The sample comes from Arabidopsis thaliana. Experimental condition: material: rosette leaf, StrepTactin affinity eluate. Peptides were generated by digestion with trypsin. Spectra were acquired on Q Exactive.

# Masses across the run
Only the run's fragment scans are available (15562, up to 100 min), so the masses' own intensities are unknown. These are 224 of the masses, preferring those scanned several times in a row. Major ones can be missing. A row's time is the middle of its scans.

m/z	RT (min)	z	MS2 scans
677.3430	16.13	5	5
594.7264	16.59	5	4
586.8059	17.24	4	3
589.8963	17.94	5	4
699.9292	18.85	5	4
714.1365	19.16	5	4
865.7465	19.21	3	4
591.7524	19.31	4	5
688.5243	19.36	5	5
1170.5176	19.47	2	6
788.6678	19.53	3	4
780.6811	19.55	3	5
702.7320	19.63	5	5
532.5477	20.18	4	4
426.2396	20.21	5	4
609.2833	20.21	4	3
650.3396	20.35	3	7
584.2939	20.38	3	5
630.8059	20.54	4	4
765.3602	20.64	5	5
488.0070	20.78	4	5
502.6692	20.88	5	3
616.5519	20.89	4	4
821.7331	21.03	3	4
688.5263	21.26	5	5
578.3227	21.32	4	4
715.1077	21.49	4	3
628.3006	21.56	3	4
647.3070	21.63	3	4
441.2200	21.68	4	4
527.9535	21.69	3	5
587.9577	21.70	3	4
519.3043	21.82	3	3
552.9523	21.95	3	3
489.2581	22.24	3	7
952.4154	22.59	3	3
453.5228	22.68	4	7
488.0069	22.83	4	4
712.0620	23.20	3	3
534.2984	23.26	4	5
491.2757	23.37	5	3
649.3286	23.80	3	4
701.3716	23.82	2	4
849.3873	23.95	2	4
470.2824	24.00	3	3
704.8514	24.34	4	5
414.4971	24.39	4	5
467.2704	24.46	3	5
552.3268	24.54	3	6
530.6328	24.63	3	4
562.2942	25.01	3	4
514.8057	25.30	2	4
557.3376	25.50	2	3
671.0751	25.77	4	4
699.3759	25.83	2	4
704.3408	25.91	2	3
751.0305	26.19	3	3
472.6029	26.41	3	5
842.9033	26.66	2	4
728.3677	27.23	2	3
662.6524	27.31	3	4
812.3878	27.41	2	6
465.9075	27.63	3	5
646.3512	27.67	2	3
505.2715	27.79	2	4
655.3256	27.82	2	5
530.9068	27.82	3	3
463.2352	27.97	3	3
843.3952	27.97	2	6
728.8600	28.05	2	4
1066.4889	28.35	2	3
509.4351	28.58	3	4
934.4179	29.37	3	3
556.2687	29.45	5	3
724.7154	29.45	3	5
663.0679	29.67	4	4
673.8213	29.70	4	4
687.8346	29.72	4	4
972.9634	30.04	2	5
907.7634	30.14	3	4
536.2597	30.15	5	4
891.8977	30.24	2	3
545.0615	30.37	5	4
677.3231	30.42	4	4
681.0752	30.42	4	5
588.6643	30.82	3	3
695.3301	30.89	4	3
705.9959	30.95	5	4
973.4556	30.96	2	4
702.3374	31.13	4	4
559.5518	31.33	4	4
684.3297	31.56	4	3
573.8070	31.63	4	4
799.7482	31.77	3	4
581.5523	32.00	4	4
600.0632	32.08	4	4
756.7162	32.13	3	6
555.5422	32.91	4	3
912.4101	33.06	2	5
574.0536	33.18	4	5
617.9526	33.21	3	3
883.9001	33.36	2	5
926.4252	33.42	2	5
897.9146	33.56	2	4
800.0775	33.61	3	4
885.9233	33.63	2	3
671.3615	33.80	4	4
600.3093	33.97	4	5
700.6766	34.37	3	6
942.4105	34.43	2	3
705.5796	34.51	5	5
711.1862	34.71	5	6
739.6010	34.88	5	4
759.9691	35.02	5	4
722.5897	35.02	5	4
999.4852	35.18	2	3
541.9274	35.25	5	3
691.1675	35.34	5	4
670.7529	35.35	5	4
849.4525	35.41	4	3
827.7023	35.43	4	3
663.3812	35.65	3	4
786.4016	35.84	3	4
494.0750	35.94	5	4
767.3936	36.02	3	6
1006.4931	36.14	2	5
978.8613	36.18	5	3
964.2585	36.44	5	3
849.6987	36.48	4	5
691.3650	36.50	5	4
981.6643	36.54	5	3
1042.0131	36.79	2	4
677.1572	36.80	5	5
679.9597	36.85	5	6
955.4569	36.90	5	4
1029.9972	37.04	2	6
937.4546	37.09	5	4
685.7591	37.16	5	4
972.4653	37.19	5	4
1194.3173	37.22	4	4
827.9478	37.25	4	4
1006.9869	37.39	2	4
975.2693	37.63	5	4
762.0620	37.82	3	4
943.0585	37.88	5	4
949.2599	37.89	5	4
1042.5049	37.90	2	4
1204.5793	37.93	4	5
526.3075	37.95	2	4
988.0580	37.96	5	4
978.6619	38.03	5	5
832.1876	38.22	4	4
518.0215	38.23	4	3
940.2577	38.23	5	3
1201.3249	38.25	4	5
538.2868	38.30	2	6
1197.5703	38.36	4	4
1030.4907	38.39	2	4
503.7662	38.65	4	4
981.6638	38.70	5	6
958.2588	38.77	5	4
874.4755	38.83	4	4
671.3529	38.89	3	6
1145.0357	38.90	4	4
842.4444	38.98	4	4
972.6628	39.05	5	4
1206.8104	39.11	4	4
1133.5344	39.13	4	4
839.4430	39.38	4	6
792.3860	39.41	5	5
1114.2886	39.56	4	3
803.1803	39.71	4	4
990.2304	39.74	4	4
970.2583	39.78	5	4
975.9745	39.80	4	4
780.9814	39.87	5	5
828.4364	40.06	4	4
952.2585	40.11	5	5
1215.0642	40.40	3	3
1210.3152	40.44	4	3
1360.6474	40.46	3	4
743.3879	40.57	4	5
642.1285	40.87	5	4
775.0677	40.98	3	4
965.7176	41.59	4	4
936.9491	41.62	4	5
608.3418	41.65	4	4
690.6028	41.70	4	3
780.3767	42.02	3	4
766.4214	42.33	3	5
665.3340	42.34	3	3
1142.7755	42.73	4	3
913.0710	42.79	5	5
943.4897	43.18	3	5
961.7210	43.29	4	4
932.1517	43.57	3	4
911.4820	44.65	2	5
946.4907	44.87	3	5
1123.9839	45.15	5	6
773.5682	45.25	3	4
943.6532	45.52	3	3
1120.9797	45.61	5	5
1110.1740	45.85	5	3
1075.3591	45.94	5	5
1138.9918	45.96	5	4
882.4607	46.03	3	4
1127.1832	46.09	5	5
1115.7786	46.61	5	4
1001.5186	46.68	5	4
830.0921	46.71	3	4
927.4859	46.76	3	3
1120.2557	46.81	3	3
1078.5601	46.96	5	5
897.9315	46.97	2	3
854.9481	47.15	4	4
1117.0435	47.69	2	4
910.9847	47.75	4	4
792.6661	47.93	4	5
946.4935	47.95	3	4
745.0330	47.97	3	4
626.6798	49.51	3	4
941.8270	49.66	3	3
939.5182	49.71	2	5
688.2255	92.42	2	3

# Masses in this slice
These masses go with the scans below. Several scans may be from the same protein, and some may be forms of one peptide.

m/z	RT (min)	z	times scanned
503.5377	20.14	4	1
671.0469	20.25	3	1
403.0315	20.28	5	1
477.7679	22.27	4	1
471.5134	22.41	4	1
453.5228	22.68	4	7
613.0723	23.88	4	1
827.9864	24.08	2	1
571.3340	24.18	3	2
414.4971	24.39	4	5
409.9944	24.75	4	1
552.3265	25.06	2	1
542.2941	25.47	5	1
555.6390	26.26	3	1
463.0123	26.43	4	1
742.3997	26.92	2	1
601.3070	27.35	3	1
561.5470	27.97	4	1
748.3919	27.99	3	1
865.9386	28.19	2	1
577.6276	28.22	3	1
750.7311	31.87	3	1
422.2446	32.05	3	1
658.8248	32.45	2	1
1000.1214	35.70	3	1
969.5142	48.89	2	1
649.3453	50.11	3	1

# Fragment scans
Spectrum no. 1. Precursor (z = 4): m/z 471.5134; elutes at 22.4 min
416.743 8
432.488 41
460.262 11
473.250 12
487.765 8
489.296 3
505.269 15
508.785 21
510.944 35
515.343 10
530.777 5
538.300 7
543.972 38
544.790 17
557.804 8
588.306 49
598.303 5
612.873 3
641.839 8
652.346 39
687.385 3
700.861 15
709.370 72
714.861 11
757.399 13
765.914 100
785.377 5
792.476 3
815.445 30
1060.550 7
Call: GVPVLNKSNMRGDQLVR
Conf.: almost certain, 99%
Identified fragments: 432.49 -> y(15)++++, 473.25 -> y(12)+++, 487.77 -> y(8)++, 510.94 -> y(13)+++, 543.97 -> y(14)+++, 544.79 -> y(9)++, 588.31 -> y(10)++, 652.35 -> y(11)++, 687.39 -> y(6), 700.86 -> y(12)-NH3++, 709.37 -> y(12)++, 757.40 -> y(13)-NH3++, 765.91 -> y(13)++, 815.45 -> y(14)++

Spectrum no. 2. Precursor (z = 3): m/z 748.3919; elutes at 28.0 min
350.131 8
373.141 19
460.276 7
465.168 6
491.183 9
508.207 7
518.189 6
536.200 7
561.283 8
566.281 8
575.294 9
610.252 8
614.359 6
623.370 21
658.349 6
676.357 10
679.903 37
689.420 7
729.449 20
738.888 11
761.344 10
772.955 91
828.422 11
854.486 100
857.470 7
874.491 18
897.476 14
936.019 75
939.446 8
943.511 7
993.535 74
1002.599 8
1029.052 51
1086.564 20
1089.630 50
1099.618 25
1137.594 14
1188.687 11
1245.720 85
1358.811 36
Call: ADADYYSVLGVSKNATKAEIK
Conf.: almost certain, 99%
Identified fragments: 373.14 -> b(4), 460.28 -> y(4), 508.21 -> a(5), 518.19 -> b(5)-H2O, 536.20 -> b(5), 614.36 -> y(12)-H2O++, 623.37 -> y(12)++, 679.90 -> y(13)++, 689.42 -> y(6), 729.45 -> y(14)++, 772.96 -> y(15)++, 854.49 -> y(16)++, 857.47 -> y(8)-NH3, 874.49 -> y(8), 936.02 -> y(17)++, 993.54 -> y(18)++, 1002.60 -> y(9), 1029.05 -> y(19)++, 1086.56 -> y(20)++, 1089.63 -> y(10), 1188.69 -> y(11), 1245.72 -> y(12), 1358.81 -> y(13)

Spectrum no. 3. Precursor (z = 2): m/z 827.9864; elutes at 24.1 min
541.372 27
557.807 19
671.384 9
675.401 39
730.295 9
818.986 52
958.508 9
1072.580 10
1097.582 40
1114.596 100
Call: ISLKVPAGVDSGSRLR
Conf.: about even, 60%
Identified fragments: 541.37 -> b(5), 557.81 -> y(11)++, 671.38 -> y(13)++, 818.99 -> prec-H2O++, 1097.58 -> y(11)-NH3, 1114.60 -> y(11)

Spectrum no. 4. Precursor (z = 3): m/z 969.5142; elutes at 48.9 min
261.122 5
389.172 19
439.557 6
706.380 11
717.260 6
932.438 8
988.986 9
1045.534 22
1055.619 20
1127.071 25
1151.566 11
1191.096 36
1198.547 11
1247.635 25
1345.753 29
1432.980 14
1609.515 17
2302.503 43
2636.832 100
Call: ALNLLQYLLQEDDSDRSIATGLGFPR selected as M+1
Conf.: about even, 60%
Identified fragments: 932.44 -> y(17)++, 988.99 -> y(18)++, 1045.53 -> y(19)++, 1127.07 -> y(20)++, 1191.10 -> y(21)++, 1247.64 -> y(22)++

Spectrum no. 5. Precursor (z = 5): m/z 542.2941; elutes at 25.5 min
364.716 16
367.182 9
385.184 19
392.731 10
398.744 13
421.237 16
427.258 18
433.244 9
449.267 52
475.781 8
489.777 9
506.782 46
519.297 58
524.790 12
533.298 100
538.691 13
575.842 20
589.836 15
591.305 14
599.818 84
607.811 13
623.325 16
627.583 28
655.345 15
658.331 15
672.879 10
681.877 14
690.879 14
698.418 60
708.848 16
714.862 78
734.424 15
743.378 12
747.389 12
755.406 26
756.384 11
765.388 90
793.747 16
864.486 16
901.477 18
Call: SLKEISRNHITTEWDTPRPSARL
Conf.: highly likely, 90%
Identified fragments: 398.74 -> y(7)++, 449.27 -> y(8)++, 506.78 -> y(9)++, 524.79 -> b(9)-NH3++, 533.30 -> b(9)++, 538.69 -> prec-H2O^5, 589.84 -> b(10)++, 591.31 -> y(10)-NH3++, 599.82 -> y(10)++, 655.35 -> y(11)-H2O++, 681.88 -> b(12)-H2O++, 690.88 -> b(12)++, 714.86 -> y(12)++, 755.41 -> b(13)++, 756.38 -> y(13)-H2O++, 765.39 -> y(13)++, 793.75 -> y(20)+++

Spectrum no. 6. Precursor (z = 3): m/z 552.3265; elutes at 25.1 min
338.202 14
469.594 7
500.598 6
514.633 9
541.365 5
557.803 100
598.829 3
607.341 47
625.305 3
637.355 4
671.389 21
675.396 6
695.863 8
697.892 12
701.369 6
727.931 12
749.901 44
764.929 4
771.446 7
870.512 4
Call: ISLKVPAGVDSGSRLR
Conf.: highly likely, 90%
Identified fragments: 338.20 -> y(6)++, 514.63 -> y(15)+++, 557.80 -> y(11)++, 598.83 -> y(12)-NH3++, 607.34 -> y(12)++, 671.39 -> y(13)++, 675.40 -> y(6), 727.93 -> y(14)++, 771.45 -> y(15)++

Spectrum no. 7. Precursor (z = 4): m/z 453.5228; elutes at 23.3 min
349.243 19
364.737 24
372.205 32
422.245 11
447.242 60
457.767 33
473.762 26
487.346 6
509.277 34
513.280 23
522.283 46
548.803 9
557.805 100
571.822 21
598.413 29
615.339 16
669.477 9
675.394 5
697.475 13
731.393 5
Call: RISLKVPAGVDSGSRLR
Conf.: highly likely, 90%
Identified fragments: 349.24 -> b(6)++, 372.21 -> y(11)+++, 473.76 -> y(9)++, 509.28 -> y(10)++, 548.80 -> y(11)-H2O++, 557.81 -> y(11)++, 598.41 -> b(5), 669.48 -> a(6), 675.39 -> y(6), 697.48 -> b(6)

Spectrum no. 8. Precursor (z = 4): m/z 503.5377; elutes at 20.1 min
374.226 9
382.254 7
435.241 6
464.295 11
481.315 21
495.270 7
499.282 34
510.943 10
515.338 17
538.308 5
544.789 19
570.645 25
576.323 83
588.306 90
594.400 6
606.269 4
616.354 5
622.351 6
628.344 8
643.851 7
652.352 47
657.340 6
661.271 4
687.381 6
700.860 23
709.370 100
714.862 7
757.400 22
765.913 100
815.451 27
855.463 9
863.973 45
Compared with scan 1, this peptide measures about 128.10 Da heavier. Shared peaks include scan 1's y(6), y(9)++, y(10)++, y(11)++, y(12)++, y(13)++, y(13)+++ and y(14)++.
Call: KGVPVLNKSNMRGDQLVR
Conf.: almost certain, 99%
Identified fragments: 435.24 -> y(11)+++, 464.30 -> b(5)-NH3, 481.32 -> b(5), 499.28 -> prec-NH3++++, 510.94 -> y(13)+++, 515.34 -> y(4), 544.79 -> y(9)++, 576.32 -> y(15)+++, 588.31 -> y(10)++, 594.40 -> b(6), 628.34 -> y(17)+++, 652.35 -> y(11)++, 687.38 -> y(6), 700.86 -> y(12)-NH3++, 709.37 -> y(12)++, 757.40 -> y(13)-NH3++, 765.91 -> y(13)++, 815.45 -> y(14)++, 855.46 -> y(15)-NH3++, 863.97 -> y(15)++

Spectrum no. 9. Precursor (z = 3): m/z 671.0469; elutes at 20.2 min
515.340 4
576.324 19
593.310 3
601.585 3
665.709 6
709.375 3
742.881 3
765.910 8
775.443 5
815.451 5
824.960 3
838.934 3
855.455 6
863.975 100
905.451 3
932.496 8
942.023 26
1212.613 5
The same neutral mass as scan 8, at another charge and at about the same time. Shared peaks include scan 8's y(4), y(12)++, y(13)++, y(14)++ and y(15)++.
Call: KGVPVLNKSNMRGDQLVR
Conf.: highly likely, 90%
Identified fragments: 515.34 -> y(4), 576.32 -> b(11)-NH3++, 709.38 -> y(12)++, 765.91 -> y(13)++, 815.45 -> y(14)++, 855.46 -> y(15)-NH3++, 863.98 -> y(15)++, 942.02 -> y(17)++

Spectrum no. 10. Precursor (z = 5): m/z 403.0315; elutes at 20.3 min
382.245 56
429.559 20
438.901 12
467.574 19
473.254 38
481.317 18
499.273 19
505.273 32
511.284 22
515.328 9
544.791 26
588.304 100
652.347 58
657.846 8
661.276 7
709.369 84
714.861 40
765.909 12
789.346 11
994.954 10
Same neutral mass as scan 8, in a different charge state and at about the same time. Shared peaks include scan 8's b(5), y(4), y(9)++, y(10)++, y(11)++, y(12)++ and y(13)++.
Call: KGVPVLNKSNMRGDQLVR
Conf.: highly likely, 90%
Identified fragments: 382.25 -> b(4), 473.25 -> y(12)+++, 481.32 -> b(5), 515.33 -> y(4), 544.79 -> y(9)++, 588.30 -> y(10)++, 652.35 -> y(11)++, 709.37 -> y(12)++, 765.91 -> y(13)++

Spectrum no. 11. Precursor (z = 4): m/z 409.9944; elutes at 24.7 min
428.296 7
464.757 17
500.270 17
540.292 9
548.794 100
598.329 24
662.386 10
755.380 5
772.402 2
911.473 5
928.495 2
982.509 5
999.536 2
Call: ISLKVPAGVD[-18.0106]SGSRLR
Conf.: less likely, 25%
Alternative assignments: ISLKVPAGVDS[-18.0106]GSRLR, less likely, 5%; ISLKVPAGVDSGS[-18.0106]RLR, less likely, 5%
Identified fragments under the best match: 464.76 -> y(9)++, 500.27 -> y(10)++, 540.29 -> y(11)-NH3++, 548.79 -> y(11)++, 598.33 -> y(12)++, 662.39 -> y(13)++, 755.38 -> y(7)-NH3, 772.40 -> y(7), 911.47 -> y(9)-NH3, 928.50 -> y(9), 982.51 -> y(10)-NH3, 999.54 -> y(10)

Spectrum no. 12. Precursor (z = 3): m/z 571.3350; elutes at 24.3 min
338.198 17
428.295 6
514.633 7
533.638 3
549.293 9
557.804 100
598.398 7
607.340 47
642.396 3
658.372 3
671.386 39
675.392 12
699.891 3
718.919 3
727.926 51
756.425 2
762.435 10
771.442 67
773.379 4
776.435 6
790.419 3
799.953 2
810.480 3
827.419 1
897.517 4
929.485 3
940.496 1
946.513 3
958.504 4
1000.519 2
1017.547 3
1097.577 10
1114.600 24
Compared with scan 6, the neutral mass is about 57.03 Da heavier. The peaks in common include scan 6's y(6), y(6)++, y(11)++, y(12)++, y(13)++, y(14)++, y(15)++ and y(15)+++.
Call: [+57.0215]-ISLKVPAGVDSGSRLR
Conf.: more likely than not, 70%
Identified fragments: 338.20 -> y(6)++, 514.63 -> y(15)+++, 549.29 -> y(11)-NH3++, 557.80 -> y(11)++, 598.40 -> b(5), 607.34 -> y(12)++, 658.37 -> y(6)-NH3, 671.39 -> y(13)++, 675.39 -> y(6), 718.92 -> y(14)-H2O++, 727.93 -> y(14)++, 762.44 -> y(15)-H2O++, 771.44 -> y(15)++, 790.42 -> y(7), 929.49 -> y(9)-NH3, 946.51 -> y(9), 1000.52 -> y(10)-NH3, 1017.55 -> y(10), 1097.58 -> y(11)-NH3, 1114.60 -> y(11)

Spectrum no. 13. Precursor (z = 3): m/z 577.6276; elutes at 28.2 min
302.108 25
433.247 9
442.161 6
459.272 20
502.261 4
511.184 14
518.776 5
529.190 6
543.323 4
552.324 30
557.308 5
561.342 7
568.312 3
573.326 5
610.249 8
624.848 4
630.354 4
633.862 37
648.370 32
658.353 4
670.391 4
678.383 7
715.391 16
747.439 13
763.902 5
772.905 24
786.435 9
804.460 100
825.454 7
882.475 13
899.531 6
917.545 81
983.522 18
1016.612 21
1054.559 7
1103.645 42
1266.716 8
Call: DADYYSVLGVSKNATK
Conf.: almost certain, 99%
Identified fragments: 433.25 -> y(4), 442.16 -> int DYY, 459.27 -> y(9)++, 543.32 -> y(5)-H2O, 552.32 -> y(11)++, 561.34 -> y(5), 624.85 -> y(12)-H2O++, 630.35 -> y(6)-H2O, 633.86 -> y(12)++, 648.37 -> y(6), 715.39 -> y(13)++, 747.44 -> y(7), 763.90 -> y(14)-H2O++, 772.91 -> y(14)++, 804.46 -> y(8), 899.53 -> y(9)-H2O, 917.55 -> y(9), 1016.61 -> y(10), 1103.65 -> y(11), 1266.72 -> y(12)

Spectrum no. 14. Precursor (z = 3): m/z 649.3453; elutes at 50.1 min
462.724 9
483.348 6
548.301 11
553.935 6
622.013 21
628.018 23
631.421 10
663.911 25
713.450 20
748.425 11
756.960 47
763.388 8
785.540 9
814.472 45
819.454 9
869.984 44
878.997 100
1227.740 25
Call: [+42.0106]-M[+15.9949]EDSVVDDVIKRLLGAK
Conf.: highly likely, 90%
Identified fragments: 628.02 -> prec-CH4SO+++, 663.91 -> y(12)++, 713.45 -> y(13)++, 756.96 -> y(14)++, 785.54 -> y(7), 814.47 -> y(15)++, 869.98 -> y(16)-H2O++, 879.00 -> y(16)++, 1227.74 -> y(11)

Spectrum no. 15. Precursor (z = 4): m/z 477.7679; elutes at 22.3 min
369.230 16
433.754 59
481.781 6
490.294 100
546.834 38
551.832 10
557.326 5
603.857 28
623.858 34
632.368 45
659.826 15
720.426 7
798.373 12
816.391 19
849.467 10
Call: TKGEAGTGNIIEAVRHVR
Conf.: highly likely, 90%
Identified fragments: 369.23 -> y(6)++, 433.75 -> y(7)++, 481.78 -> y(8)-NH3++, 490.29 -> y(8)++, 546.83 -> y(9)++, 603.86 -> y(10)++, 623.86 -> y(11)-NH3++, 632.37 -> y(11)++, 720.43 -> y(6)-NH3, 798.37 -> b(9)-H2O, 816.39 -> b(9), 849.47 -> y(7)-NH3

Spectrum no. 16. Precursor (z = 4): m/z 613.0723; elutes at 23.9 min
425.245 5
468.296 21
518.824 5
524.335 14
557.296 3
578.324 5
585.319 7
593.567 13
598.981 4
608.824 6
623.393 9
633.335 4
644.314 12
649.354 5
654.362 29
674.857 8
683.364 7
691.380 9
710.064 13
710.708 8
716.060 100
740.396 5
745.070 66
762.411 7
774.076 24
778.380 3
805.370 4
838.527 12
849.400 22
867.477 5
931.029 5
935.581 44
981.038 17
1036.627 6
Call: [+42.0106]-SSSGQTQFRYTQTPSKVVHLR
Conf.: highly likely, 90%
Identified fragments: 468.30 -> y(8)++, 518.82 -> y(9)++, 524.34 -> y(4), 608.82 -> prec-NH3++++, 623.39 -> y(5), 654.36 -> y(16)+++, 716.06 -> y(18)+++, 745.07 -> y(19)+++, 774.08 -> y(20)+++, 838.53 -> y(7), 935.58 -> y(8), 981.04 -> y(16)++, 1036.63 -> y(9)

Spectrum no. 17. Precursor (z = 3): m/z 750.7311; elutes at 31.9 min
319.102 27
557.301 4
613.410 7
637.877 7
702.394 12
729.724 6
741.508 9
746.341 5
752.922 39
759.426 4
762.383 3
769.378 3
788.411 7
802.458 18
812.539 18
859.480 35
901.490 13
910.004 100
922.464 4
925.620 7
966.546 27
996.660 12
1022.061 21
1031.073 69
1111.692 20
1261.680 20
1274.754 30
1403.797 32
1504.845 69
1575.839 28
Call: [+42.0106]-M[+15.9949]EITNVTEYDAIAKQKLPK
Conf.: almost certain, 99%
Identified fragments: 319.10 -> b(2), 613.41 -> y(5), 637.88 -> y(11)++, 702.39 -> y(12)++, 741.51 -> y(6), 746.34 -> b(6), 752.92 -> y(13)++, 802.46 -> y(14)++, 812.54 -> y(7), 859.48 -> y(15)++, 901.49 -> y(16)-NH3++, 910.00 -> y(16)++, 925.62 -> y(8), 966.55 -> y(17)++, 996.66 -> y(9), 1022.06 -> y(18)-H2O++, 1031.07 -> y(18)++, 1111.69 -> y(10), 1274.75 -> y(11), 1403.80 -> y(12), 1504.85 -> y(13)

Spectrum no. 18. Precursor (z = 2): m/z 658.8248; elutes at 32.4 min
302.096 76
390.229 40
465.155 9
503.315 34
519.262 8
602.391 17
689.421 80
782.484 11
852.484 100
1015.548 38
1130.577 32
Against scan 13, this peptide measures about 414.23 Da lighter. Moved by the same mass: that scan's y(8) to 390.23 (y(4) here), y(9) to 503.32 (y(5) here), y(10) to 602.39 (y(6) here), y(11) to 689.42 (y(7) here), y(12) to 852.48 (y(8) here).
Call: DADYYSVLGVSK
Conf.: almost certain, 99%
Identified fragments: 302.10 -> b(3), 390.23 -> y(4), 465.16 -> b(4), 503.32 -> y(5), 602.39 -> y(6), 689.42 -> y(7), 852.48 -> y(8), 1015.55 -> y(9), 1130.58 -> y(10)

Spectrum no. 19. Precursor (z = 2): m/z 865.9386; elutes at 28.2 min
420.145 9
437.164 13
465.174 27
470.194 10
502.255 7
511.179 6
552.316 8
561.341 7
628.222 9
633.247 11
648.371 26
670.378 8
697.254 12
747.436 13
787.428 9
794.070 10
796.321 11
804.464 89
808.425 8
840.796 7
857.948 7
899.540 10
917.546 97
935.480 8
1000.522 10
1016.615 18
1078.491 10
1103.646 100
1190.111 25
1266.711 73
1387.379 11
Same neutral mass as scan 13, at another charge and at about the same time. Recurring here: scan 13's y(5), y(6), y(7), y(8), y(9), y(10), y(11) and y(12).
Call: DADYYSVLGVSKNATK
Conf.: almost certain, 99%
Identified fragments: 561.34 -> y(5), 628.22 -> b(5), 648.37 -> y(6), 697.25 -> b(6)-H2O, 747.44 -> y(7), 787.43 -> y(8)-NH3, 796.32 -> b(7)-H2O, 804.46 -> y(8), 808.43 -> y(15)++, 899.54 -> y(9)-H2O, 917.55 -> y(9), 1016.62 -> y(10), 1103.65 -> y(11), 1266.71 -> y(12)

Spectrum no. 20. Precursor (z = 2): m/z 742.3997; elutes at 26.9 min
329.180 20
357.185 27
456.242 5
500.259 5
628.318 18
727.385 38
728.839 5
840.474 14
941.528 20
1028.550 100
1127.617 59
Call: AADVVSTIVQNNPR
Conf.: almost certain, 99%
Identified fragments: 456.24 -> b(5), 500.26 -> y(4), 628.32 -> y(5), 727.39 -> y(6), 840.47 -> y(7), 941.53 -> y(8), 1028.55 -> y(9), 1127.62 -> y(10)

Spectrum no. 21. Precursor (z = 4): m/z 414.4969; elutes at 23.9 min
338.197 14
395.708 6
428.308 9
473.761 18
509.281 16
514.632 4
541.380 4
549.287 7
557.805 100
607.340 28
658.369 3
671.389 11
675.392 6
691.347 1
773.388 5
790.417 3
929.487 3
Same neutral mass as scan 6, in a different charge state. Recurring here: that scan's y(6), y(6)++, y(11)++, y(12)++, y(13)++ and y(15)+++.
Call: ISLKVPAGVDSGSRLR
Conf.: almost certain, 99%
Identified fragments: 338.20 -> y(6)++, 395.71 -> y(7)++, 473.76 -> y(9)++, 509.28 -> y(10)++, 514.63 -> y(15)+++, 541.38 -> b(5), 549.29 -> y(11)-NH3++, 557.81 -> y(11)++, 607.34 -> y(12)++, 658.37 -> y(6)-NH3, 671.39 -> y(13)++, 675.39 -> y(6), 773.39 -> y(7)-NH3, 790.42 -> y(7), 929.49 -> y(9)-NH3

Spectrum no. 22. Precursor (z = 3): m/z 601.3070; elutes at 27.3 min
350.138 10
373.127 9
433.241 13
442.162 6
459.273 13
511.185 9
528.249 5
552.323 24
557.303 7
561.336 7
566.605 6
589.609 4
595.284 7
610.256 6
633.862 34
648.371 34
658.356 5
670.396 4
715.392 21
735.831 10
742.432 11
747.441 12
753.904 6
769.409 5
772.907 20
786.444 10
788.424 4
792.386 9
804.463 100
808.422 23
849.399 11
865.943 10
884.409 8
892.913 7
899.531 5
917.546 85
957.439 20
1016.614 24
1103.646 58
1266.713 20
Against scan 19, this peptide measures about 71.04 Da heavier. Shared peaks include that scan's y(6), y(7), y(8), y(9), y(10), y(11), y(12) and y(15)++.
Call: ADADYYSVLGVSKNATK
Conf.: almost certain, 99%
Identified fragments: 350.14 -> int ADY, 433.24 -> y(4), 442.16 -> int DYY, 459.27 -> y(9)++, 552.32 -> y(11)++, 561.34 -> y(5), 633.86 -> y(12)++, 648.37 -> y(6), 715.39 -> y(13)++, 747.44 -> y(7), 772.91 -> y(14)++, 786.44 -> y(8)-H2O, 804.46 -> y(8), 808.42 -> y(15)++, 865.94 -> y(16)++, 899.53 -> y(9)-H2O, 917.55 -> y(9), 1016.61 -> y(10), 1103.65 -> y(11), 1266.71 -> y(12)

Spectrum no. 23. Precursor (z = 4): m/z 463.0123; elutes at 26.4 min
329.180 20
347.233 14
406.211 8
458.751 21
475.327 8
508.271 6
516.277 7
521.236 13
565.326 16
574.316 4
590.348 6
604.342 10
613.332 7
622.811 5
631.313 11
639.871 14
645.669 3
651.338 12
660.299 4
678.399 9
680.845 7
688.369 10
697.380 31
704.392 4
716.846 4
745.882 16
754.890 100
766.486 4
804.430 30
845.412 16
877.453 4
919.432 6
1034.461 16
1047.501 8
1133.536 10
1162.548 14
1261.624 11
Call: KLVDDASRFLNDKVTK
Conf.: almost certain, 99%
Identified fragments: 347.23 -> y(3), 458.75 -> prec-NH3++++, 475.33 -> y(4), 508.27 -> b(9)-NH3++, 574.32 -> y(15)+++, 590.35 -> y(5), 604.34 -> y(10)++, 639.87 -> y(11)++, 688.37 -> y(12)-H2O++, 697.38 -> y(12)++, 704.39 -> y(6), 745.88 -> y(13)-H2O++, 754.89 -> y(13)++, 804.43 -> y(14)++

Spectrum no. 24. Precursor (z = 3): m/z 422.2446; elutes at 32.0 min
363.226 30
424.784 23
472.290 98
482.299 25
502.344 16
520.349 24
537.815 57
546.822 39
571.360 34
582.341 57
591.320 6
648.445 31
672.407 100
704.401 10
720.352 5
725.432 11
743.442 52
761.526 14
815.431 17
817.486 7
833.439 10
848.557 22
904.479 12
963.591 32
Call: TAEDSLKFLLK
Conf.: almost certain, 99%
Identified fragments: 424.78 -> y(7)++, 482.30 -> y(8)++, 520.35 -> y(4), 537.82 -> y(9)-H2O++, 546.82 -> y(9)++, 582.34 -> y(10)++, 648.45 -> y(5), 761.53 -> y(6), 848.56 -> y(7), 963.59 -> y(8)

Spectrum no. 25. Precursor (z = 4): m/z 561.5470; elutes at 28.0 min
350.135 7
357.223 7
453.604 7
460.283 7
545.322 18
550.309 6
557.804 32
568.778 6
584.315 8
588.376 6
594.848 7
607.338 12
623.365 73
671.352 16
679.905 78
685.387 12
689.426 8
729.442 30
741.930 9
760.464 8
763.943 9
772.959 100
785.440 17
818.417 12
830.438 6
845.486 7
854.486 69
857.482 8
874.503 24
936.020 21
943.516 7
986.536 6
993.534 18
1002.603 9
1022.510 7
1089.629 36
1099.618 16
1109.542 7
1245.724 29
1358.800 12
Same neutral mass as scan 2, at another charge and at about the same time. Recurring here: that scan's y(12)++, y(13), y(13)++, y(14)++, y(15)++, y(16)++, y(17)++ and y(18)++.
Call: ADADYYSVLGVSKNATKAEIK
Conf.: almost certain, 99%
Identified fragments: 350.14 -> int ADY, 453.60 -> y(13)+++, 460.28 -> y(4), 545.32 -> y(10)++, 588.38 -> y(5), 594.85 -> y(11)++, 623.37 -> y(12)++, 679.91 -> y(13)++, 689.43 -> y(6), 729.44 -> y(14)++, 760.46 -> y(7), 763.94 -> y(15)-H2O++, 772.96 -> y(15)++, 845.49 -> y(16)-H2O++, 854.49 -> y(16)++, 857.48 -> y(8)-NH3, 874.50 -> y(8), 936.02 -> y(17)++, 993.53 -> y(18)++, 1002.60 -> y(9), 1089.63 -> y(10), 1245.72 -> y(12), 1358.80 -> y(13)
Probably mixed in: VGFFSSGPPAR (2+, m/z 561.29): 584.32 -> y(6), 671.35 -> y(7), 818.42 -> y(8), 1022.51 -> y(10)

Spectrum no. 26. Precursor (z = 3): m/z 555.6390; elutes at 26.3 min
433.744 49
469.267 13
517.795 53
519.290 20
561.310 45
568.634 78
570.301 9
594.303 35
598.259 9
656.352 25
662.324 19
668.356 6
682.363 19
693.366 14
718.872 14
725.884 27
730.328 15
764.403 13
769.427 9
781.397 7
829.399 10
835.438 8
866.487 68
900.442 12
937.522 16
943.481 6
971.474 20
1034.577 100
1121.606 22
Call: TITDLSPAPLHGSSLR
Conf.: almost certain, 99%
Identified fragments: 433.74 -> y(8)++, 469.27 -> y(9)++, 517.80 -> y(10)++, 519.29 -> y(5), 561.31 -> y(11)++, 656.35 -> y(6), 725.88 -> y(14)++, 769.43 -> y(7), 781.40 -> b(8)-H2O, 866.49 -> y(8), 937.52 -> y(9), 1034.58 -> y(10), 1121.61 -> y(11)

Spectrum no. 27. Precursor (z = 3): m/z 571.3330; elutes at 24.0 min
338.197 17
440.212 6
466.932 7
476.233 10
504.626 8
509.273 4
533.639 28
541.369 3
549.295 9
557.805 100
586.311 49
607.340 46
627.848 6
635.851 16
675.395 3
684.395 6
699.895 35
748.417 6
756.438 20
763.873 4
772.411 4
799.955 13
Call: ISLK[+57.0215]VPAGVDSGSRLR
Conf.: less likely, 25%
Alternative assignments: ISLKVPAGVD[+57.0215]SGSRLR, less likely, 10%
Identified fragments under the best match: 338.20 -> y(6)++, 440.21 -> int PAGVD, 466.93 -> y(13)+++, 504.63 -> y(14)+++, 509.27 -> y(10)++, 533.64 -> y(15)+++, 549.30 -> y(11)-NH3++, 557.81 -> y(11)++, 607.34 -> y(12)++, 675.40 -> y(6), 699.90 -> y(13)++, 756.44 -> y(14)++, 772.41 -> y(7)-H2O, 799.96 -> y(15)++

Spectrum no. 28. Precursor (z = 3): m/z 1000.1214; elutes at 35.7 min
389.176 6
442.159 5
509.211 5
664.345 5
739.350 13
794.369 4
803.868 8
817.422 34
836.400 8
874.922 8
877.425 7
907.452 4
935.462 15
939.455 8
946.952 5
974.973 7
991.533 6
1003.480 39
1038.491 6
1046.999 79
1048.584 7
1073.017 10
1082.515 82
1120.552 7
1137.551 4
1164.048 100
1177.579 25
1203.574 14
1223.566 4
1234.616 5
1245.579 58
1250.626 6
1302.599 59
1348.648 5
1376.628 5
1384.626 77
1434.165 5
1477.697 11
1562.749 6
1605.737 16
Call: MVYDYYASGAEDQWTLQENRNAFAR
Conf.: highly likely, 90%
Identified fragments: 509.21 -> b(4), 817.42 -> y(13)++, 874.92 -> y(14)++, 939.46 -> y(15)++, 974.97 -> y(16)++, 1003.48 -> y(17)++, 1038.49 -> y(18)-NH3++, 1047.00 -> y(18)++, 1082.52 -> y(19)++, 1164.05 -> y(20)++, 1245.58 -> y(21)++, 1384.63 -> y(23)++, 1434.17 -> y(24)++

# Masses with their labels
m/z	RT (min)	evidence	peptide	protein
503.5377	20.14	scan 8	KGVPVLNKSNMRGDQLVR	DJA6
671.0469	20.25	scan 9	KGVPVLNKSNMRGDQLVR	DJA6
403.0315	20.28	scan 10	KGVPVLNKSNMRGDQLVR	DJA6
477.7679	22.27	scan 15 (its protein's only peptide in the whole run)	TKGEAGTGNIIEAVRHVR	PDX13 (rests on one peptide)
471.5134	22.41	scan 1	GVPVLNKSNMRGDQLVR	DJA6
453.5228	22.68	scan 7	RISLKVPAGVDSGSRLR	DJA6
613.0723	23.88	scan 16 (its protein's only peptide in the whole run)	[+42.0106]-SSSGQTQFRYTQTPSKVVHLR	PTB (rests on one peptide)
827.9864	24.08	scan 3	ISLKVPAGVDSGSRLR (uncertain)	DJA6, if the peptide is right
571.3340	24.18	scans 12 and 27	[+57.0215]-ISLKVPAGVDSGSRLR (uncertain)	DJA6, if the peptide is right
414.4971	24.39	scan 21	ISLKVPAGVDSGSRLR	DJA6
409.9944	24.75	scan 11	ISLKVPAGVD[-18.0106]SGSRLR (only a guess)	DJA6, if the peptide is right
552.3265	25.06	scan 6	ISLKVPAGVDSGSRLR	DJA6
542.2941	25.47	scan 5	SLKEISRNHITTEWDTPRPSARL	GLO1
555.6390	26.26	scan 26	TITDLSPAPLHGSSLR	ADT4
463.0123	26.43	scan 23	KLVDDASRFLNDKVTK	HSP70-6 (or a close relative)
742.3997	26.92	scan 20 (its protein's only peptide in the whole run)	AADVVSTIVQNNPR	F3L24.22 (rests on one peptide)
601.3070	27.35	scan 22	ADADYYSVLGVSKNATK	DJA6
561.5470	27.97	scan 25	ADADYYSVLGVSKNATKAEIK	DJA6
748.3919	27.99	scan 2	ADADYYSVLGVSKNATKAEIK	DJA6
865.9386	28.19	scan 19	DADYYSVLGVSKNATK	DJA6
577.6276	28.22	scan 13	DADYYSVLGVSKNATK	DJA6
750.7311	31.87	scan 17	[+42.0106]-M[+15.9949]EITNVTEYDAIAKQKLPK	GLO1
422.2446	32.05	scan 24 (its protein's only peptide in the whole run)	TAEDSLKFLLK	SCPL29 (rests on one peptide)
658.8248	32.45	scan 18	DADYYSVLGVSK	DJA6
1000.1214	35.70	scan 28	MVYDYYASGAEDQWTLQENRNAFAR	GLO1 (or a close relative)
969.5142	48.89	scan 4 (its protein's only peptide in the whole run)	ALNLLQYLLQEDDSDRSIATGLGFPR selected as M+1 (uncertain)	F3L24.22, if the peptide is right (rests on one peptide)
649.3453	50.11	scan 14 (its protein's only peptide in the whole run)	[+42.0106]-M[+15.9949]EDSVVDDVIKRLLGAK	TOPP3 (rests on one peptide)

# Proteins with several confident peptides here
- Scans 1, 2, 6, 7, 8, 9, 10, 13, 18, 19, 21, 22 and 25: 8 peptides of Chaperone protein dnaJ A6, chloroplastic (DJA6, Q9SJZ7). These scans cover residues 83-103, 294-310 and 391-408 of its 442 residues. Scans 3, 11, 12 and 27 may belong here too.
- Scans 5, 17 and 28: 3 peptides of Glycolate oxidase 1 (GLO1, Q9LRR9). These scans cover residues 1-44 and 345-367 of its 367 residues. 1 of the peptides could also come from a close relative.